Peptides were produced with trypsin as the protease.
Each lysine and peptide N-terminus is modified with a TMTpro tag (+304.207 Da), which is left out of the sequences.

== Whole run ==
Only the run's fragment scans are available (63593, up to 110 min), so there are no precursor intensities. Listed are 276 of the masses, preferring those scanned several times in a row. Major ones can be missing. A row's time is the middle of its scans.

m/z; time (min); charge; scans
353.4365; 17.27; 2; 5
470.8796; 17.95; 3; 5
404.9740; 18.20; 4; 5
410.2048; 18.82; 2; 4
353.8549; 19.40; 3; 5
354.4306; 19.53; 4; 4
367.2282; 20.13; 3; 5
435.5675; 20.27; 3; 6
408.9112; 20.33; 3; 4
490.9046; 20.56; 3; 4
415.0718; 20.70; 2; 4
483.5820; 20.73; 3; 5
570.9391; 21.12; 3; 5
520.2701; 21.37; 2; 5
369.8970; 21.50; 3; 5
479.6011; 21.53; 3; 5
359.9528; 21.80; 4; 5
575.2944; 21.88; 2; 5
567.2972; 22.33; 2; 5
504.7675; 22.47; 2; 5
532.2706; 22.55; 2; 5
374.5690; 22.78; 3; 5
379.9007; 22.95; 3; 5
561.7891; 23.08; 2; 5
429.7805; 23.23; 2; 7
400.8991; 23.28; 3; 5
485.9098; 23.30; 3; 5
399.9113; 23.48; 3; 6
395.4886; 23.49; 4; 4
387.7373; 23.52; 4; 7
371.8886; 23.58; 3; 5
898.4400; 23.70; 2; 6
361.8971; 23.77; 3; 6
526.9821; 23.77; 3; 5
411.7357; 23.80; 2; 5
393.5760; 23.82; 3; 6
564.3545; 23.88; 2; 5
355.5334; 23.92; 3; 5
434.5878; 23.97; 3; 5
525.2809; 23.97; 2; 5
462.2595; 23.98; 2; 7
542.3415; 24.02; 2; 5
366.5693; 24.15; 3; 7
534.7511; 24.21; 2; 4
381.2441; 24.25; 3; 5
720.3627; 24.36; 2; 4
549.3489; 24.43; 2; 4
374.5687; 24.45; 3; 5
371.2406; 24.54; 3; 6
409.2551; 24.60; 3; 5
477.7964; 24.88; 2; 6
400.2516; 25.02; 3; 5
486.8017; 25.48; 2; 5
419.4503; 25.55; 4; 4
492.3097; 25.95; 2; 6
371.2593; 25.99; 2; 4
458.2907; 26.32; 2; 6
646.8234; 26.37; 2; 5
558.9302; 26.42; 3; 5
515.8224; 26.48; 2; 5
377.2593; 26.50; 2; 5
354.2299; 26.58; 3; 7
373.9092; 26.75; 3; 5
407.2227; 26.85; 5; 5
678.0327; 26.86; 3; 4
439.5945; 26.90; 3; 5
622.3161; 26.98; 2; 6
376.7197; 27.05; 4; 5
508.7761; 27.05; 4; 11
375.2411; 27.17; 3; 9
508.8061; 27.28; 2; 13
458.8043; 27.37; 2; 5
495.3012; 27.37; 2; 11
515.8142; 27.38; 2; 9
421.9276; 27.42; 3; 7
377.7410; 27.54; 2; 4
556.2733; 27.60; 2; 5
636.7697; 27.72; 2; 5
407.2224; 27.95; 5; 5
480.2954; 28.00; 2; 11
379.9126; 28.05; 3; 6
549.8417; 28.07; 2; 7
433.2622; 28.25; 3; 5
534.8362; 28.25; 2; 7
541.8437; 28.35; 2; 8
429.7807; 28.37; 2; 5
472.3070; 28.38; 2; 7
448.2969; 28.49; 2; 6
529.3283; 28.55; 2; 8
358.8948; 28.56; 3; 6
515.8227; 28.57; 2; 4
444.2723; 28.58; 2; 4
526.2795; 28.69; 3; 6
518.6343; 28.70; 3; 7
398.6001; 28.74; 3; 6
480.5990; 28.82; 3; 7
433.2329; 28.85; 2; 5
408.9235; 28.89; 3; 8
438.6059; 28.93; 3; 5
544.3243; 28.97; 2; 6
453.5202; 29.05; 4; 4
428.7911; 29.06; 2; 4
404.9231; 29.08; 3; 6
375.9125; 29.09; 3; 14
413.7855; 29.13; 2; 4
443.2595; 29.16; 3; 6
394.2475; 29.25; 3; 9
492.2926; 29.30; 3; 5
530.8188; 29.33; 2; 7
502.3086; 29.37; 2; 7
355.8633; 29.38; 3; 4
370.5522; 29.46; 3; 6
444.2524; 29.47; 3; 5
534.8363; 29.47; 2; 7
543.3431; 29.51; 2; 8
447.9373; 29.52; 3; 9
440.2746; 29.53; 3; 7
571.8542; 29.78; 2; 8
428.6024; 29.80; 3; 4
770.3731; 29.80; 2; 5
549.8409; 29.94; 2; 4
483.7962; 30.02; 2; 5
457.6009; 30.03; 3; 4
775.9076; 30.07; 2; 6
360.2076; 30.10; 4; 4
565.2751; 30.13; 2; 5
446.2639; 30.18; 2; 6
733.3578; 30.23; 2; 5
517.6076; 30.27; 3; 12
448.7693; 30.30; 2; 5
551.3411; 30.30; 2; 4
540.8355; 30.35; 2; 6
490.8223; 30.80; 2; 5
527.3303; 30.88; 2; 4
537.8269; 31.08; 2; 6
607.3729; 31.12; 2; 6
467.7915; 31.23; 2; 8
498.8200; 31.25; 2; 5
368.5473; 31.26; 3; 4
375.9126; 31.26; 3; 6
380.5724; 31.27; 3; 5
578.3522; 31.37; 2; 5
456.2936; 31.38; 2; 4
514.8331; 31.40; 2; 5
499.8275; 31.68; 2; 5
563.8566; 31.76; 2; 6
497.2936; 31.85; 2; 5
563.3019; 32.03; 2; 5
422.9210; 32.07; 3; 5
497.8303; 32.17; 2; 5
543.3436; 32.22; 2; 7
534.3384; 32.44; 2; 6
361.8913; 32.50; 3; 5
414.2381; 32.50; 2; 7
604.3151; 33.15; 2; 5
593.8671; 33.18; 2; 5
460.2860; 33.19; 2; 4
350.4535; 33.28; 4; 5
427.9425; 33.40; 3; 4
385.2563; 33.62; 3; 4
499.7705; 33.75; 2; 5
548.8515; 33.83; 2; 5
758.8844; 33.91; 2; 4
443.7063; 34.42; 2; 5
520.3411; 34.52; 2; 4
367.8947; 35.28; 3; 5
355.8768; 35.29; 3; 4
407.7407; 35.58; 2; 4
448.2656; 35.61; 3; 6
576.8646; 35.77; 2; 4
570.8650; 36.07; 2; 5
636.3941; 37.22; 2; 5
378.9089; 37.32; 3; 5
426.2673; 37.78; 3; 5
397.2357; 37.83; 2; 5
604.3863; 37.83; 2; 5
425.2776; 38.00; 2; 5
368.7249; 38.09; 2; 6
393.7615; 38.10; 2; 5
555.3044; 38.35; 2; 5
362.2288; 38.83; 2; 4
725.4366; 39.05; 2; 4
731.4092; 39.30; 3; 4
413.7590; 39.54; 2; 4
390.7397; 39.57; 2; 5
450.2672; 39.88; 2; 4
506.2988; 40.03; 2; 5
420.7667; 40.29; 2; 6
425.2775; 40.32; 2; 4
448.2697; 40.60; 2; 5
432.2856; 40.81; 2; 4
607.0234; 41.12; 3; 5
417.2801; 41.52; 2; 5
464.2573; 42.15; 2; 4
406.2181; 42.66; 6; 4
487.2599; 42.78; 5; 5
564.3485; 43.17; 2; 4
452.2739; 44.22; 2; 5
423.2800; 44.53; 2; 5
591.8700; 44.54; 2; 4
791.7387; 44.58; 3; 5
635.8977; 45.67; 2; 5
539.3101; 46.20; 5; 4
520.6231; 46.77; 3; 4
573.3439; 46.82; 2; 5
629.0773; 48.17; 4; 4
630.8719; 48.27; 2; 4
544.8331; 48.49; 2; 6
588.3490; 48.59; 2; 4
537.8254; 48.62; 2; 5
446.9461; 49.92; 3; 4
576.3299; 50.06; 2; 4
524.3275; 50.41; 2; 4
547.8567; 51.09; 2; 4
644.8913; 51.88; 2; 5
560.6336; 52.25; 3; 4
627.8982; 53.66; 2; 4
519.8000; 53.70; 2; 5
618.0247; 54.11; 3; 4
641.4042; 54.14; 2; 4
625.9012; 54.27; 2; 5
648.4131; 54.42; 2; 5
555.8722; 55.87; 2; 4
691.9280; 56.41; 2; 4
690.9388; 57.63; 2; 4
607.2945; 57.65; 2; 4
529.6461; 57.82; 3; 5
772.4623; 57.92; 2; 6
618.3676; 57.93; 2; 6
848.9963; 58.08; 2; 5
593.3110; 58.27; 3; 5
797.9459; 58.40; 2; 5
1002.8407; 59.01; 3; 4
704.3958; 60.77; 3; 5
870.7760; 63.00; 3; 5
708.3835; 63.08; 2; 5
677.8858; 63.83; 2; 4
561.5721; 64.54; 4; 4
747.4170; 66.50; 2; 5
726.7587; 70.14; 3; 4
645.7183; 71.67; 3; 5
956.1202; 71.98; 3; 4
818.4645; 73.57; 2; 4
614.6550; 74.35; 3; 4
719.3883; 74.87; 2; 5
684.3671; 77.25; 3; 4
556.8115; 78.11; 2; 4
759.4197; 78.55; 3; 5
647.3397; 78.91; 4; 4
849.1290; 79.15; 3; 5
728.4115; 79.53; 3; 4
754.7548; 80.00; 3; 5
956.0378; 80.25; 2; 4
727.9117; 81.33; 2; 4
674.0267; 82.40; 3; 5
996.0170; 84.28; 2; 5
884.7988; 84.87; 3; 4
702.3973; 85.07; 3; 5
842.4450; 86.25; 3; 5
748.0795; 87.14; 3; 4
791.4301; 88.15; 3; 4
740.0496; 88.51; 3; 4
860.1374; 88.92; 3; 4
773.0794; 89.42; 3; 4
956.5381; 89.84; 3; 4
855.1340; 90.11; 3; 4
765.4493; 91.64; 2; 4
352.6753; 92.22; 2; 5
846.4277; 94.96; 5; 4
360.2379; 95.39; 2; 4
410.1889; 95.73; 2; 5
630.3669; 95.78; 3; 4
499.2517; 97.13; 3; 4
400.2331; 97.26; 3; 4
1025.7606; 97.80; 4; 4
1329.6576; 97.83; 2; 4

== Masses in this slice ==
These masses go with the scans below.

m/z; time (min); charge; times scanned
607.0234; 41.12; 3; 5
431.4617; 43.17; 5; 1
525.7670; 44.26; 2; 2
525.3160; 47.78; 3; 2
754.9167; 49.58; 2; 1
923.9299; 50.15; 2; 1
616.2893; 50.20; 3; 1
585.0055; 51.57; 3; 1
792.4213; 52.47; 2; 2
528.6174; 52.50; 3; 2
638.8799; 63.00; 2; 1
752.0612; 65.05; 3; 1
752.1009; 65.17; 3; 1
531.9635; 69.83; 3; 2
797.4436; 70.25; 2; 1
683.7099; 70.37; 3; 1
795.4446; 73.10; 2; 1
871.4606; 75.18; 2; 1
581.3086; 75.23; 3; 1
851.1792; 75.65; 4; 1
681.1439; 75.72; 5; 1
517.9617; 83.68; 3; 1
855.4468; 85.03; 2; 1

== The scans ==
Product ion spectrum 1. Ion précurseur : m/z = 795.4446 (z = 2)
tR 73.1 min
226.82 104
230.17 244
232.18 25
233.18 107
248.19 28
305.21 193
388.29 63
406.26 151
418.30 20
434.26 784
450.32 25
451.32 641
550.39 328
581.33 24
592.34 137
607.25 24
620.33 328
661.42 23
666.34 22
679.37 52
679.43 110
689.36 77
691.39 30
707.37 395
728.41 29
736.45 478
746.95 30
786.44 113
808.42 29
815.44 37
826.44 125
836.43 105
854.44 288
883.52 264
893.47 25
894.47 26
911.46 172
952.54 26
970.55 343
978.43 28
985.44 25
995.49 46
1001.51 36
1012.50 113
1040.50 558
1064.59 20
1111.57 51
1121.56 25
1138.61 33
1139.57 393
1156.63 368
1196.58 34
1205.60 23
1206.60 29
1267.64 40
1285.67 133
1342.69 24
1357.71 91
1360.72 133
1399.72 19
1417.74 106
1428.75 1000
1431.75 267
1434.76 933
Peak annotations:
y1 451.32
y2 550.39
y3 679.43
y4 736.45
y5 883.52
y6 970.55
y7 1156.63
b1 434.26
b2 620.33
b3 707.37
b4 854.44
b5 911.46
b6 1040.50
b7 1139.57
y3-H2O 661.42
y6-H2O 952.54
b3-H2O 689.36
b4-H2O 836.43
b7-H2O 1121.56
a1 406.26
a2 592.34
a3 679.37
a4 826.44
a6 1012.50
a7 1111.57
p-H2O++ 786.44
intact tag 305.21
First choice: EWSFGEVK
Confidence: confident

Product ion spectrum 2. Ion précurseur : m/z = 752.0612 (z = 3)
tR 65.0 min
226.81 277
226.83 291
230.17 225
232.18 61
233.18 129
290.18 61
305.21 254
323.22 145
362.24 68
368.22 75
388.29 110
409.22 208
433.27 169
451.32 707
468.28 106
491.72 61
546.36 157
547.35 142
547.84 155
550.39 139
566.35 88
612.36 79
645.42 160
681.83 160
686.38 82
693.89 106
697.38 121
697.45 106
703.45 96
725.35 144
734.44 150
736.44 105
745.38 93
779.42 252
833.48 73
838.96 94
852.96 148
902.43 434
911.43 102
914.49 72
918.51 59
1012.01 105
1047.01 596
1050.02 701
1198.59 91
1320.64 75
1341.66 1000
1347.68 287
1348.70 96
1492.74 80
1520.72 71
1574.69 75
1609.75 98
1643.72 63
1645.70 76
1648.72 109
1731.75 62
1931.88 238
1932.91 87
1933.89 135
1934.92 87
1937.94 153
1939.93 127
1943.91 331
Peak annotations: no assignments
First choice: none found

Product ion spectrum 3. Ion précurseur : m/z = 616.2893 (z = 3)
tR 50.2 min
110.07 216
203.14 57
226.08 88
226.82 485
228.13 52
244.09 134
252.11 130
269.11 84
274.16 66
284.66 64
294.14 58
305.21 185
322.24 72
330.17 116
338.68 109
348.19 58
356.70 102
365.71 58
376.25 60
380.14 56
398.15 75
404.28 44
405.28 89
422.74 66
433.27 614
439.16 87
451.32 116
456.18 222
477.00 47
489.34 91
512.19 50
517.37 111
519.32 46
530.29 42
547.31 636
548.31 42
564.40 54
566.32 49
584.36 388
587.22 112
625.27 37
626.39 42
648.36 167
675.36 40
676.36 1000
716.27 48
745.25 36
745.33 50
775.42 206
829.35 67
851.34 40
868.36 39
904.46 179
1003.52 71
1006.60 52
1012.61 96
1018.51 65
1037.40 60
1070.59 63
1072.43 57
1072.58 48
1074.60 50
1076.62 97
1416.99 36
Peak annotations:
y4 456.18
y5 587.22
y6 716.27
y7 829.35
y9 1072.43
b1 433.27
b2 547.31
b3 676.36
b4 775.42
b6 1018.51
y4-NH3 439.16
b2-NH3 530.29
a1 405.28
a2 519.32
a3 648.36
internal NE-H2O 226.08
internal NL 228.13
internal NE 244.09
internal HN 252.11
internal MH 269.11
internal EMH-H2O 380.14
internal EMH 398.15
internal EMHN 512.19
H immonium 110.07
intact tag 305.21
First choice: QNEVENLEMHNEG
Confidence: confident

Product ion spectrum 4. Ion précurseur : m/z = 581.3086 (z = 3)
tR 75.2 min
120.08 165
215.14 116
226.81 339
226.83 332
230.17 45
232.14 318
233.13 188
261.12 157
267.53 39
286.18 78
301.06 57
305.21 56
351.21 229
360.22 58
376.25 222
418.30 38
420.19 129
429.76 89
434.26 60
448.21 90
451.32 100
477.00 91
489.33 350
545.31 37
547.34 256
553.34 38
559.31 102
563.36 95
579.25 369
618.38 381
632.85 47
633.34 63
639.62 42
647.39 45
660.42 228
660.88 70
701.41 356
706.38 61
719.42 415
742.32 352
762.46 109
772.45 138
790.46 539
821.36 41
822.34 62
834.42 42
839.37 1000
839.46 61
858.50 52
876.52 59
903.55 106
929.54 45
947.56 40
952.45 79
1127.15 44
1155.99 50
Peak annotations:
y2 232.14
y4 448.21
y5 579.25
y6 742.32
y7 839.37
y7++ 420.19
y8 952.45
b1 376.25
b2 489.33
b3 618.38
b4 719.42
b5 790.46
b6 903.55
y7-H2O 821.36
y7-NH3 822.34
b4-H2O 701.41
b5-H2O 772.45
a5 762.46
internal PY-CO 233.13
internal PY 261.12
internal TAL 286.18
intact tag 305.21
First choice: ALETALPYMTDGR
Confidence: confident

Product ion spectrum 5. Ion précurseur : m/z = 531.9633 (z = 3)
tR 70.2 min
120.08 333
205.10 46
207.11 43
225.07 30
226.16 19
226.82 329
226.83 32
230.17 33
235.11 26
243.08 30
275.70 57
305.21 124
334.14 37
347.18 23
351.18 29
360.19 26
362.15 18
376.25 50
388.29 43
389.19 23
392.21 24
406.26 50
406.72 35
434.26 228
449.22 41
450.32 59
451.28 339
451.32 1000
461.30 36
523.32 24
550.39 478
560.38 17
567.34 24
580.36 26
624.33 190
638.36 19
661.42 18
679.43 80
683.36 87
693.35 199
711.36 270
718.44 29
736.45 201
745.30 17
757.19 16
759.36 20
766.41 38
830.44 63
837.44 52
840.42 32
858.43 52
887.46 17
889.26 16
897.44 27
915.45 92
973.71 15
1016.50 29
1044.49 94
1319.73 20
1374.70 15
Against scan 1, this peptide measures about 3.99 Da heavier. The peaks in common include scan 1's b1, y1, y2, y3 and y4. Shifted by that mass: scan 1's b2 to 624.33, b3 to 711.36, b4 to 858.43, b5 to 915.45, b6 to 1044.49.
Peak annotations:
y1 451.32
y1++ 226.16
y2 550.39
y2++ 275.70
y3 679.43
y4 736.45
b1 434.26
b2 624.33
b3 711.36
b4 858.43
b5 915.45
b6 1044.49
y3-H2O 661.42
y4-H2O 718.44
b3-H2O 693.35
b4-H2O 840.42
b5-H2O 897.44
a1 406.26
a3 683.36
a4 830.44
a5 887.46
a6 1016.50
internal FG 205.10
internal SF-CO 207.11
internal SF 235.11
internal FGE 334.14
F immonium 120.08
intact tag 305.21
First choice: EW[+3.9949]SFGEVK
Confidence: fairly confident

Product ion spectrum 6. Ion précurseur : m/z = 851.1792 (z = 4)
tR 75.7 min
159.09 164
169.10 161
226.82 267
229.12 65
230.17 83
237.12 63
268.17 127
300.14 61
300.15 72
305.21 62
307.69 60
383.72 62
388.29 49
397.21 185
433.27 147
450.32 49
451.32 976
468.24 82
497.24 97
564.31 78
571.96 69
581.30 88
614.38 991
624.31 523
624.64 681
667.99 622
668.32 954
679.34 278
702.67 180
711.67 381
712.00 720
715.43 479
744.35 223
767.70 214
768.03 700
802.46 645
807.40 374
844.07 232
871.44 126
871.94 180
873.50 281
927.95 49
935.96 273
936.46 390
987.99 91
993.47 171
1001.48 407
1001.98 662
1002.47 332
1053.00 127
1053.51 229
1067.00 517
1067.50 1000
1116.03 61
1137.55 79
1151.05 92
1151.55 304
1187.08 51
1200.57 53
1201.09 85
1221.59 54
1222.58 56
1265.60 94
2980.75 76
Peak annotations:
y1 451.32
y2 614.38
y2++ 307.69
y3 715.43
y4 802.46
y5 873.50
b1 433.27
b2 564.31
b3 679.34
b4 807.40
b5 993.47
b7 1221.59
b11++ 871.44
b11+++ 581.30
b12++ 935.96
b12+++ 624.31
b13++ 1001.48
b13+++ 667.99
b14++ 1067.00
b14+++ 711.67
b16++ 1151.05
b16+++ 767.70
internal PA 169.10
internal VE 229.12
internal PAV 268.17
internal MPA 300.14
internal AVE 300.15
internal PAVE 397.21
internal PAVEA 468.24
W immonium 159.09
intact tag 305.21
b12+++ 13C 624.64
b13+++ 13C 668.32
b14+++ 13C 712.00
b11++ 13C 871.94
b12++ 13C 936.46
b13++ 13C 1001.98
b14++ 13C 1067.50
b7 13C 1222.58
First choice: QMDQWVELNRHEMMPAVEASTYK
Confidence: confident

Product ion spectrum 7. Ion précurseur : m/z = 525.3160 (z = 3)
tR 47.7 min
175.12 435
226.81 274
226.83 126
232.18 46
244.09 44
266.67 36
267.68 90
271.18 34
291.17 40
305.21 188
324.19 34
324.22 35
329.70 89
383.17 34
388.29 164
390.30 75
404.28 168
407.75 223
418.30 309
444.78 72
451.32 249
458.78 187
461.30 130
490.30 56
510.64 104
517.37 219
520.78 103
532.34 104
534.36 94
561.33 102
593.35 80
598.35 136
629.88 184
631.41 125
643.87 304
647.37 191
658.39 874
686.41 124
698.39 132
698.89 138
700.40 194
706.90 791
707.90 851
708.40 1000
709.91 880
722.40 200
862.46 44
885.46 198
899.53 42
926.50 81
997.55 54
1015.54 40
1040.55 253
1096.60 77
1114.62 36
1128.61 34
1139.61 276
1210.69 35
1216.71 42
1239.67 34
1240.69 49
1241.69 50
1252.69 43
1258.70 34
Peak annotations:
y1 175.12
y4 490.30
y5 561.33
y6 658.39
y6++ 329.70
y7++ 407.75
b1 418.30
b2 517.37
b3 631.41
b5++ 458.78
b8++ 593.35
b9++ 643.87
y2-NH3 271.18
y8-NH3 926.50
y9-NH3 1040.55
y9-NH3++ 520.78
y10-NH3 1139.61
b5-NH3 899.53
a1 390.30
intact tag 305.21
First choice: LVNERPATTLR
Confidence: confident

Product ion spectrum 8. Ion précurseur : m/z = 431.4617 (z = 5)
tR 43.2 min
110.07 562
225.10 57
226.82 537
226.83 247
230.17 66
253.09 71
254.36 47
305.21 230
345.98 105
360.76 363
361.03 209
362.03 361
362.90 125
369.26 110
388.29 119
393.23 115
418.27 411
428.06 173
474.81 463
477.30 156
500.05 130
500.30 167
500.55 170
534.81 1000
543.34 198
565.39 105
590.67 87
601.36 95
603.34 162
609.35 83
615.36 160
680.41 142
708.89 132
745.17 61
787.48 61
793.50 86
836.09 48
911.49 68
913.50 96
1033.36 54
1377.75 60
Peak annotations:
y3++ 360.76
y4++ 418.27
y5++ 474.81
y6++ 543.34
y9++ 708.89
b1++ 369.26
b3++ 477.30
b4++ 534.81
b5++ 603.34
p-NH3^5 428.06
internal DH-CO 225.10
internal DH 253.09
H immonium 110.07
intact tag 305.21
First choice: KSEDHIDLKR
Confidence: confident

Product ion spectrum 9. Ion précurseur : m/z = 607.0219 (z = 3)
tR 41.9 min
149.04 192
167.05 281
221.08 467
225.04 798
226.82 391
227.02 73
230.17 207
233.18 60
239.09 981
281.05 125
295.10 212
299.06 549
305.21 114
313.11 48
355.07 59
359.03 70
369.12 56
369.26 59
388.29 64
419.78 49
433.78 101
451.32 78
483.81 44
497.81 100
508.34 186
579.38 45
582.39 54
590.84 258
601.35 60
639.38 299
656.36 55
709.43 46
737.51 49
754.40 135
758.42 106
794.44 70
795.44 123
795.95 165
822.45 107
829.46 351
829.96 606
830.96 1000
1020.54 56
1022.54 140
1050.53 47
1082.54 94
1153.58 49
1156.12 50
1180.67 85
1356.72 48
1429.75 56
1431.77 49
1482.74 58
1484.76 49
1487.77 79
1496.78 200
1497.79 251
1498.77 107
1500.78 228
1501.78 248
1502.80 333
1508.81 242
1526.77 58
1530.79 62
Peak annotations:
y1 451.32
y2 508.34
y3 639.38
y4 754.40
y7 1082.54
b1 737.51
b1++ 369.26
b2++ 433.78
b3++ 497.81
b5 1180.67
b5++ 590.84
b6++ 656.36
p-NH3+++ 601.35
intact tag 305.21
First choice: KEQADMGK
Confidence: fairly confident

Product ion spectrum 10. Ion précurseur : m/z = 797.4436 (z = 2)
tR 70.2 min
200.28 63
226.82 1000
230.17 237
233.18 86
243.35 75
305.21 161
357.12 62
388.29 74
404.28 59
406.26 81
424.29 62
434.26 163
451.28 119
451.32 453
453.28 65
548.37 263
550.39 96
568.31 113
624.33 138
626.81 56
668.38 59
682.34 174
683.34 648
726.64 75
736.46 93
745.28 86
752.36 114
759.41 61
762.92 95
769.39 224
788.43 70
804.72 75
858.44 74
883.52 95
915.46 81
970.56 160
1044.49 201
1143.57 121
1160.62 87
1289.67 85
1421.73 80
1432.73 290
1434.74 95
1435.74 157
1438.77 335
Same neutral mass as scan 5, in a different charge state and at about the same time. Recurring here: scan 5's b1, b2, b4, b5, b6, y1, y2 and y4.
Peak annotations:
y1 451.32
y2 550.39
y4 736.46
y5 883.52
y6 970.56
y7 1160.62
b1 434.26
b2 624.33
b4 858.44
b5 915.46
b6 1044.49
b7 1143.57
a1 406.26
p-H2O++ 788.43
intact tag 305.21
First choice: EW[+3.9949]SFGEVK
Confidence: fairly confident

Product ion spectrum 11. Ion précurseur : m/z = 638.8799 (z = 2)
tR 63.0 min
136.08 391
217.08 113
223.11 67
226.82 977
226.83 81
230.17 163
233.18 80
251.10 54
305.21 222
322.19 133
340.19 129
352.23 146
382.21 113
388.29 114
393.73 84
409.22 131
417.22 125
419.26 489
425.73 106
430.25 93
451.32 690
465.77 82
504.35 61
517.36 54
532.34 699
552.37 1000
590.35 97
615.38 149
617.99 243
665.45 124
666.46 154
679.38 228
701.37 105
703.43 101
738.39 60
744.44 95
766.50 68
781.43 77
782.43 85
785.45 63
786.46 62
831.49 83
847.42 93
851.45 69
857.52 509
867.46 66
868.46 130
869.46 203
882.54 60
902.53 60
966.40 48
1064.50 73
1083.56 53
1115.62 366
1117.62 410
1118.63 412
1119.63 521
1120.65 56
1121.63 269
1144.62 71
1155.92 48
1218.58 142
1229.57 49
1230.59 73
Peak annotations:
y8 744.44
y9 857.52
b3 590.35
b4 703.43
b6 831.49
b7 902.53
intact tag 305.21
First choice: DLGLAGASLR
Confidence: fairly confident
Further peaks fit a co-eluting peptide: NLM[+15.9949]TSYDTLTK (3+, m/z 637.68): y1 451.32, b2 532.34, y2 552.37, y3 665.45, b3 679.38, y4 766.50, b5 867.46

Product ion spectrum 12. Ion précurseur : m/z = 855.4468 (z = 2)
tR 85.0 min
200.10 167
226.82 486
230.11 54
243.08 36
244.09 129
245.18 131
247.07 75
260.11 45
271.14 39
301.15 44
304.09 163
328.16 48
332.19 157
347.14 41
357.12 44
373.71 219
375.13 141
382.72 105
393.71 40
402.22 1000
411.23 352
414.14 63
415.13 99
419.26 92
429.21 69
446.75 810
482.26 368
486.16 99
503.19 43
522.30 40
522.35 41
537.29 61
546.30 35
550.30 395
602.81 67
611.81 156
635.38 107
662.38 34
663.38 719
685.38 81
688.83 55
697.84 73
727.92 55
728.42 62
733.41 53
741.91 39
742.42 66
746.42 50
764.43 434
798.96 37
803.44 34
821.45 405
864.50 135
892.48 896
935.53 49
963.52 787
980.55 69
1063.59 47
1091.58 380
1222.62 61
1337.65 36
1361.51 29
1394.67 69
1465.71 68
Peak annotations:
y2 245.18
b1 419.26
b2 550.30
b3 663.38
b4 764.43
b5 821.45
b6 892.48
b7 963.52
b8 1091.58
b9 1222.62
b10 1337.65
b11 1394.67
b12 1465.71
b4-H2O 746.42
b5-H2O 803.44
a2 522.30
a3 635.38
a7 935.53
internal AQ 200.10
internal TGA 230.11
internal DGA 244.09
internal MD 247.07
internal QM 260.11
internal AAQ 271.14
internal TGAA 301.15
internal MDG 304.09
internal GAAQ 328.16
internal QMD 375.13
First choice: NMITGAAQMDGAIL
Confidence: confident

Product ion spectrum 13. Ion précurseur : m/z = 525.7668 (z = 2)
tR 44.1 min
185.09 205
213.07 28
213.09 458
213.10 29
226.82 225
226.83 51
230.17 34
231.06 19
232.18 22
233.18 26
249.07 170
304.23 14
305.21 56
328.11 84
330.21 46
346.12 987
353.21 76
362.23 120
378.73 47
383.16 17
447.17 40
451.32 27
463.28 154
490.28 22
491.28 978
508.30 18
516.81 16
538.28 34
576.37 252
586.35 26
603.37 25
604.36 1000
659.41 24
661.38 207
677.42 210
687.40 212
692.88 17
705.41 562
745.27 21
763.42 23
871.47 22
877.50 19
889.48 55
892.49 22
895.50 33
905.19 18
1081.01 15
Peak annotations:
y2 249.07
y3 346.12
y4 447.17
b1 362.23
b2 491.28
b3 604.36
b4 705.41
y2-H2O 231.06
y3-H2O 328.11
b3-H2O 586.35
b4-H2O 687.40
a2 463.28
a3 576.37
a4 677.42
internal PD-CO 185.09
internal PD 213.09
intact tag 305.21
First choice: GELTPDD
Confidence: confident

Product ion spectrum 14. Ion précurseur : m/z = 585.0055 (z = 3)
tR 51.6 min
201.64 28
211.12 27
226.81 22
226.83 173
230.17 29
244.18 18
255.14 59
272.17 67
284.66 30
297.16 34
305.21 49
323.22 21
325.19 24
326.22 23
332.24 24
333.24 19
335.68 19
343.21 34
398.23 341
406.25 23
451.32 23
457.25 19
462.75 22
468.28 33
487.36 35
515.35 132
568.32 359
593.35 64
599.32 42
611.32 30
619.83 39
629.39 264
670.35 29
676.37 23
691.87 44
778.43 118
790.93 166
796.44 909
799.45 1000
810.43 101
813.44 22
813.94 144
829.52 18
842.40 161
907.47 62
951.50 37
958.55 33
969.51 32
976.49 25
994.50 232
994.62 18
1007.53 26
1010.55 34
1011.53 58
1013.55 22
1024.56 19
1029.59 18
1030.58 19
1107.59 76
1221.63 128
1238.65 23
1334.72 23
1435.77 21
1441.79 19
Peak annotations:
y2 272.17
y3 343.21
y5 568.32
y5++ 284.66
y7++ 398.23
y8++ 462.75
y9 1011.53
y11 1238.65
y11++ 619.83
y12++ 676.37
b2 515.35
b3 629.39
b5 829.52
b6 958.55
b7 1029.59
b8++ 593.35
y2-NH3 255.14
y7-NH3 778.43
y8-NH3 907.47
y9-NH3 994.50
y10-NH3 1107.59
y11-NH3 1221.63
y11-NH3++ 611.32
y12-NH3 1334.72
a2 487.36
internal PQA 297.16
intact tag 305.21
First choice: PINISEARPQAPR
Confidence: confident

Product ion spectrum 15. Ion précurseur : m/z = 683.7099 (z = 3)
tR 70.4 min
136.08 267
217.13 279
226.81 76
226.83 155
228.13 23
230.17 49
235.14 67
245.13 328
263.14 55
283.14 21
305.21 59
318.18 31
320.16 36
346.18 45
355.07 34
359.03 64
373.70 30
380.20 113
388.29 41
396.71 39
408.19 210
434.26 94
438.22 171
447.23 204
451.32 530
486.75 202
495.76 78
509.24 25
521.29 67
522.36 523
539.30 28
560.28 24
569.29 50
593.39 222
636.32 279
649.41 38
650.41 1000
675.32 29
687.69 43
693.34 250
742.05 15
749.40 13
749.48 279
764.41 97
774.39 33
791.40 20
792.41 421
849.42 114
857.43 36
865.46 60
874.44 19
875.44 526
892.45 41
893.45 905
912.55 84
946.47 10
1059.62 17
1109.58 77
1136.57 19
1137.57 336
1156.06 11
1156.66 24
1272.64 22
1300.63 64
Peak annotations:
y1 451.32
y2 522.36
y3 593.39
y4 650.41
y5 749.48
y6 912.55
y7 1059.62
y8 1156.66
b1 434.26
b2 521.29
b3 636.32
b4 693.34
b5 792.41
b6 893.45
b8 1137.57
b9 1300.63
b4-H2O 675.32
b5-H2O 774.39
b6-H2O 875.44
a5 764.41
a6 865.46
a8 1109.58
a9 1272.64
internal PF-CO 217.13
internal VGA 228.13
internal YV-CO 235.14
internal PF 245.13
internal YV 263.14
internal YVG 320.16
internal TPF 346.18
internal PFY 408.19
internal TPFY 509.24
Y immonium 136.08
intact tag 305.21
First choice: ESN[+0.9840]GVTPFYVGAAK
Confidence: confident

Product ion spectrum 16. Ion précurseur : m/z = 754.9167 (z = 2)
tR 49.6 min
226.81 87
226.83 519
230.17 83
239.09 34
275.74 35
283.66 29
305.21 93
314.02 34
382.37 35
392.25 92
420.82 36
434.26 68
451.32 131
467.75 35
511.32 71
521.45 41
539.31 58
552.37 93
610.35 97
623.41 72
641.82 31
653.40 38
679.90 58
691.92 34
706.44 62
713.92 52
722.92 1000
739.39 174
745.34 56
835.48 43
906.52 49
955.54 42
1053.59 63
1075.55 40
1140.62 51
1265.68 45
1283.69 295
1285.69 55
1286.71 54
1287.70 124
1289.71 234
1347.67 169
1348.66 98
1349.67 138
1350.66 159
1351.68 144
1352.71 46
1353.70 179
Peak annotations:
y1 451.32
y2 552.37
y3 623.41
b1 392.25
b2 539.31
b3 610.35
b4 739.39
y4-CH4SO 706.44
y5-CH4SO 835.48
y6-CH4SO 906.52
y7-CH4SO 1053.59
a2 511.32
p-CH4SO++ 722.92
intact tag 305.21
First choice: SFAEM[+15.9949]ATK
Confidence: fairly confident

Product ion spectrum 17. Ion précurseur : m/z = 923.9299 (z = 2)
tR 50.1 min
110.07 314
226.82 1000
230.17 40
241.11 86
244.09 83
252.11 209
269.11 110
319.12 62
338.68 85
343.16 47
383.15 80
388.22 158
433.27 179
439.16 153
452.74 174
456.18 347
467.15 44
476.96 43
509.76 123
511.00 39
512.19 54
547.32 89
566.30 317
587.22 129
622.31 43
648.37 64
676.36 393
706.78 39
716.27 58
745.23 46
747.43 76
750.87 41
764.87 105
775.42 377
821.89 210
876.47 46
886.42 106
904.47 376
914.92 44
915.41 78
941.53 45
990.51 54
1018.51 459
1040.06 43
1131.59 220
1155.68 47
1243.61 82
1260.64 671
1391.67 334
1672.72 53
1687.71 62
The same neutral mass as scan 3, in a different charge state and at about the same time. Shared peaks include that scan's b1, b2, b3, b4, b6, y4, y5 and y6.
Peak annotations:
y3 319.12
y4 456.18
y5 587.22
y6 716.27
b1 433.27
b2 547.32
b3 676.36
b4 775.42
b5 904.47
b6 1018.51
b7 1131.59
b8 1260.64
b9 1391.67
b10++ 764.87
b11++ 821.89
b12++ 886.42
y4-NH3 439.16
b8-NH3 1243.61
a3 648.37
a4 747.43
a5 876.47
a6 990.51
p-H2O++ 914.92
p-NH3++ 915.41
internal MH-CO 241.11
internal NE 244.09
internal HN 252.11
internal MH 269.11
internal NEV 343.16
internal MHN 383.15
internal EMHN 512.19
H immonium 110.07
First choice: QNEVENLEMHNEG
Confidence: confident

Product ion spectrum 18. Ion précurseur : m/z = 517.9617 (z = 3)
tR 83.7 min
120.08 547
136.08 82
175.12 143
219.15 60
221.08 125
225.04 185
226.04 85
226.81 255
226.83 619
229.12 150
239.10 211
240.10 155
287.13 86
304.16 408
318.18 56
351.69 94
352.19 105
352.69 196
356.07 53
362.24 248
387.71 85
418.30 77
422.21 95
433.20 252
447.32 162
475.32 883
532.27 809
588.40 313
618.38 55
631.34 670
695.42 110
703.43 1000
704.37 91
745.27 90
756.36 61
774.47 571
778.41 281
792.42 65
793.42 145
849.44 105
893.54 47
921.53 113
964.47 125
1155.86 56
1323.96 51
Peak annotations:
y1 175.12
y2 304.16
y3 433.20
y4 532.27
y5 631.34
y6 778.41
y7 849.44
y8 964.47
b1 362.24
b2 475.32
b3 588.40
b4 703.43
b5 774.47
b6 921.53
y2-NH3 287.13
a2 447.32
a6 893.54
internal ID 229.12
internal AFV 318.18
F immonium 120.08
First choice: GLIDAFVVEER
Confidence: confident

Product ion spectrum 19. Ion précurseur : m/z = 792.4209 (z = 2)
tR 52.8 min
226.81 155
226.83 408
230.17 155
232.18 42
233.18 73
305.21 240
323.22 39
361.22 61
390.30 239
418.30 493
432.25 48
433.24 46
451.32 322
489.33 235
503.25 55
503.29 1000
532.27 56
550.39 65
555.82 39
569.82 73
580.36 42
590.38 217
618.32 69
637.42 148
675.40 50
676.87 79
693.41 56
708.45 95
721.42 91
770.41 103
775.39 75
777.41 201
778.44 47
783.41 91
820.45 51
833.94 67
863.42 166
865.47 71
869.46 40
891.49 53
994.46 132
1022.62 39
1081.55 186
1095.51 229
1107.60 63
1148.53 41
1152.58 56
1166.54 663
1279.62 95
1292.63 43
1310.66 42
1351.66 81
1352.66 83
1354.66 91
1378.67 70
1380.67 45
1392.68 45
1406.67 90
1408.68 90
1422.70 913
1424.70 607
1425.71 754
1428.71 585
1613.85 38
Peak annotations:
y3 361.22
y4 432.25
y5 503.29
y6 618.32
y9 863.42
y10 994.46
y11 1095.51
y12 1166.54
b1 418.30
b2 489.33
b3 590.38
b4 721.42
b5 778.44
b6 865.47
b8 1081.55
b9 1152.58
b11 1310.66
y12-H2O 1148.53
a1 390.30
p-H2O++ 783.41
intact tag 305.21
First choice: IATMGSTDAASVR
Confidence: confident

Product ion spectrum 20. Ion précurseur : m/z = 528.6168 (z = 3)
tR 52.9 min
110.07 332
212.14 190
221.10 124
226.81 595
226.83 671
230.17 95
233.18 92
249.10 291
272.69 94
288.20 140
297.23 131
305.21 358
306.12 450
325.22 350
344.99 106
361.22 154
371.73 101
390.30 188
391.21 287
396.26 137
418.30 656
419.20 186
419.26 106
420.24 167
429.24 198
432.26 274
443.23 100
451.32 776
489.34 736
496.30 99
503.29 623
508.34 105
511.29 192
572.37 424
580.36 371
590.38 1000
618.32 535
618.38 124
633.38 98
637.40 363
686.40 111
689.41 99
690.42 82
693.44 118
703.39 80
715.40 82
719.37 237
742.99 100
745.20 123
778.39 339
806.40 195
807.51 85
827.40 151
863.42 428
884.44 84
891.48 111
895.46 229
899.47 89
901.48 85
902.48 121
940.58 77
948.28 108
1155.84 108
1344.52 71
Same neutral mass as scan 19, at another charge and at about the same time. Shared peaks include that scan's b1, b2, b3, y3, y4, y5, y6 and y9.
Peak annotations:
y3 361.22
y4 432.26
y5 503.29
y6 618.32
y7 719.37
y8 806.40
y9 863.42
b1 418.30
b2 489.34
b3 590.38
b3-H2O 572.37
a1 390.30
intact tag 305.21
First choice: IATMGSTDAASVR
Confidence: confident

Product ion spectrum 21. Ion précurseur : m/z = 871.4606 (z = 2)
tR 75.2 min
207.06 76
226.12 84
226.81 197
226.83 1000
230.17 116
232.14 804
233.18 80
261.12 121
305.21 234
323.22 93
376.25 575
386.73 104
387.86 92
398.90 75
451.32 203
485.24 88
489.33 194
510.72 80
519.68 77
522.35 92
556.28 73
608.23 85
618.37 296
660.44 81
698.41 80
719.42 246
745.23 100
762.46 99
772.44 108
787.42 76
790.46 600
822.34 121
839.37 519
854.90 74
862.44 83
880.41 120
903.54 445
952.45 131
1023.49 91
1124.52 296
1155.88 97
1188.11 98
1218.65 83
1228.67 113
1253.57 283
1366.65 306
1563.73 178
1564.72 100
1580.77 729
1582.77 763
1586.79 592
Same neutral mass as scan 4, in a different charge state and at about the same time. Recurring here: that scan's b2, b3, b4, b5, b6, y2, y7 and y8.
Peak annotations:
y2 232.14
y7 839.37
y8 952.45
y9 1023.49
y10 1124.52
y11 1253.57
y12 1366.65
b1 376.25
b2 489.33
b3 618.37
b4 719.42
b5 790.46
b6 903.54
y7-NH3 822.34
b5-H2O 772.44
a5 762.46
p-H2O++ 862.44
internal PY 261.12
internal PYMTD 608.23
intact tag 305.21
First choice: ALETALPYMTDGR
Confidence: confident

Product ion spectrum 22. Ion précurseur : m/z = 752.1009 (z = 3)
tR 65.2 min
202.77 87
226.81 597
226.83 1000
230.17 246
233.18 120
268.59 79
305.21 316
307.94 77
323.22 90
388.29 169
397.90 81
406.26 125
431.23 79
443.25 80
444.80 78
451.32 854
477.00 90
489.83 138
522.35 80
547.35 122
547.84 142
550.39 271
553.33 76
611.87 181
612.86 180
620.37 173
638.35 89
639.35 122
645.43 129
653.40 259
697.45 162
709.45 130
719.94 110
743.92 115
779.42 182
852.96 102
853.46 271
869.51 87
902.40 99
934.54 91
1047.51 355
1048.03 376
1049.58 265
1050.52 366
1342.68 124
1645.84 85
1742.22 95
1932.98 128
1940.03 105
Peak annotations:
y1 451.32
y2 550.39
y3 697.45
y5 869.51
b3++ 489.83
b4++ 547.35
b5++ 611.87
b8++ 779.42
b9++ 852.96
intact tag 305.21
First choice: KQIDEYGN[+0.9840]FVK
Confidence: confident

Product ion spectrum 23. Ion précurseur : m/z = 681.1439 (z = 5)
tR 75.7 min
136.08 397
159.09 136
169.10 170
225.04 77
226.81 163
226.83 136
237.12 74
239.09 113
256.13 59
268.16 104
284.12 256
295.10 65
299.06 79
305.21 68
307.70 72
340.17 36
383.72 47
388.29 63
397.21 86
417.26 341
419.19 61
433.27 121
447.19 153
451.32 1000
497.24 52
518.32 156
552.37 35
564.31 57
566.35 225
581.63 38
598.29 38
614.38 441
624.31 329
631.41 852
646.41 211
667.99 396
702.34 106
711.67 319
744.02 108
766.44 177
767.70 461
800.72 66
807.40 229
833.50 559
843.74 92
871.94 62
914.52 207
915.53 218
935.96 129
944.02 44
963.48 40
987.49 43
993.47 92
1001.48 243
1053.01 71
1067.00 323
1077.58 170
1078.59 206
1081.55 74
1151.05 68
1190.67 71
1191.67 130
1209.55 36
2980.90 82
The same neutral mass as scan 6, at another charge and at about the same time. The peaks in common include scan 6's b13+++, b14++, b14+++, b16++, b16+++, y1, y2 and y2++.
Peak annotations:
y1 451.32
y2 614.38
y2++ 307.70
b1 433.27
b2 564.31
b4 807.40
b5 993.47
b12++ 935.96
b12+++ 624.31
b13++ 1001.48
b13+++ 667.99
b14++ 1067.00
b14+++ 711.67
b15+++ 744.02
b16++ 1151.05
b16+++ 767.70
b17+++ 800.72
b18+++ 843.74
internal PA 169.10
internal PAV 268.16
internal PAVE 397.21
Y immonium 136.08
W immonium 159.09
intact tag 305.21
First choice: QMDQWVELNRHEMMPAVEASTYK
Confidence: confident

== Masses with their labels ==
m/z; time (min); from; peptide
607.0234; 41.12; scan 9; KEQADMGK
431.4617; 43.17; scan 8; KSEDHIDLKR
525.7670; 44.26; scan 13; GELTPDD
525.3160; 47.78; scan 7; LVNERPATTLR
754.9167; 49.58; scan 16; SFAEM[+15.9949]ATK
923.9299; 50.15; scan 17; QNEVENLEMHNEG
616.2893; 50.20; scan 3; QNEVENLEMHNEG
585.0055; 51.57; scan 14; PINISEARPQAPR
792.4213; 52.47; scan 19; IATMGSTDAASVR
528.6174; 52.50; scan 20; IATMGSTDAASVR
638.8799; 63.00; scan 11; DLGLAGASLR
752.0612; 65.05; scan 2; unassigned
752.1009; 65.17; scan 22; KQIDEYGN[+0.9840]FVK
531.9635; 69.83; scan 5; EW[+3.9949]SFGEVK
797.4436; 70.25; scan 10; EW[+3.9949]SFGEVK
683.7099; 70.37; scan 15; ESN[+0.9840]GVTPFYVGAAK
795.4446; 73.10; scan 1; EWSFGEVK
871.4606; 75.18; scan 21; ALETALPYMTDGR
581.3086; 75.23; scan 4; ALETALPYMTDGR
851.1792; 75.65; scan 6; QMDQWVELNRHEMMPAVEASTYK
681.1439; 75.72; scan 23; QMDQWVELNRHEMMPAVEASTYK
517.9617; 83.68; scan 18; GLIDAFVVEER
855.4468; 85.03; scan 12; NMITGAAQMDGAIL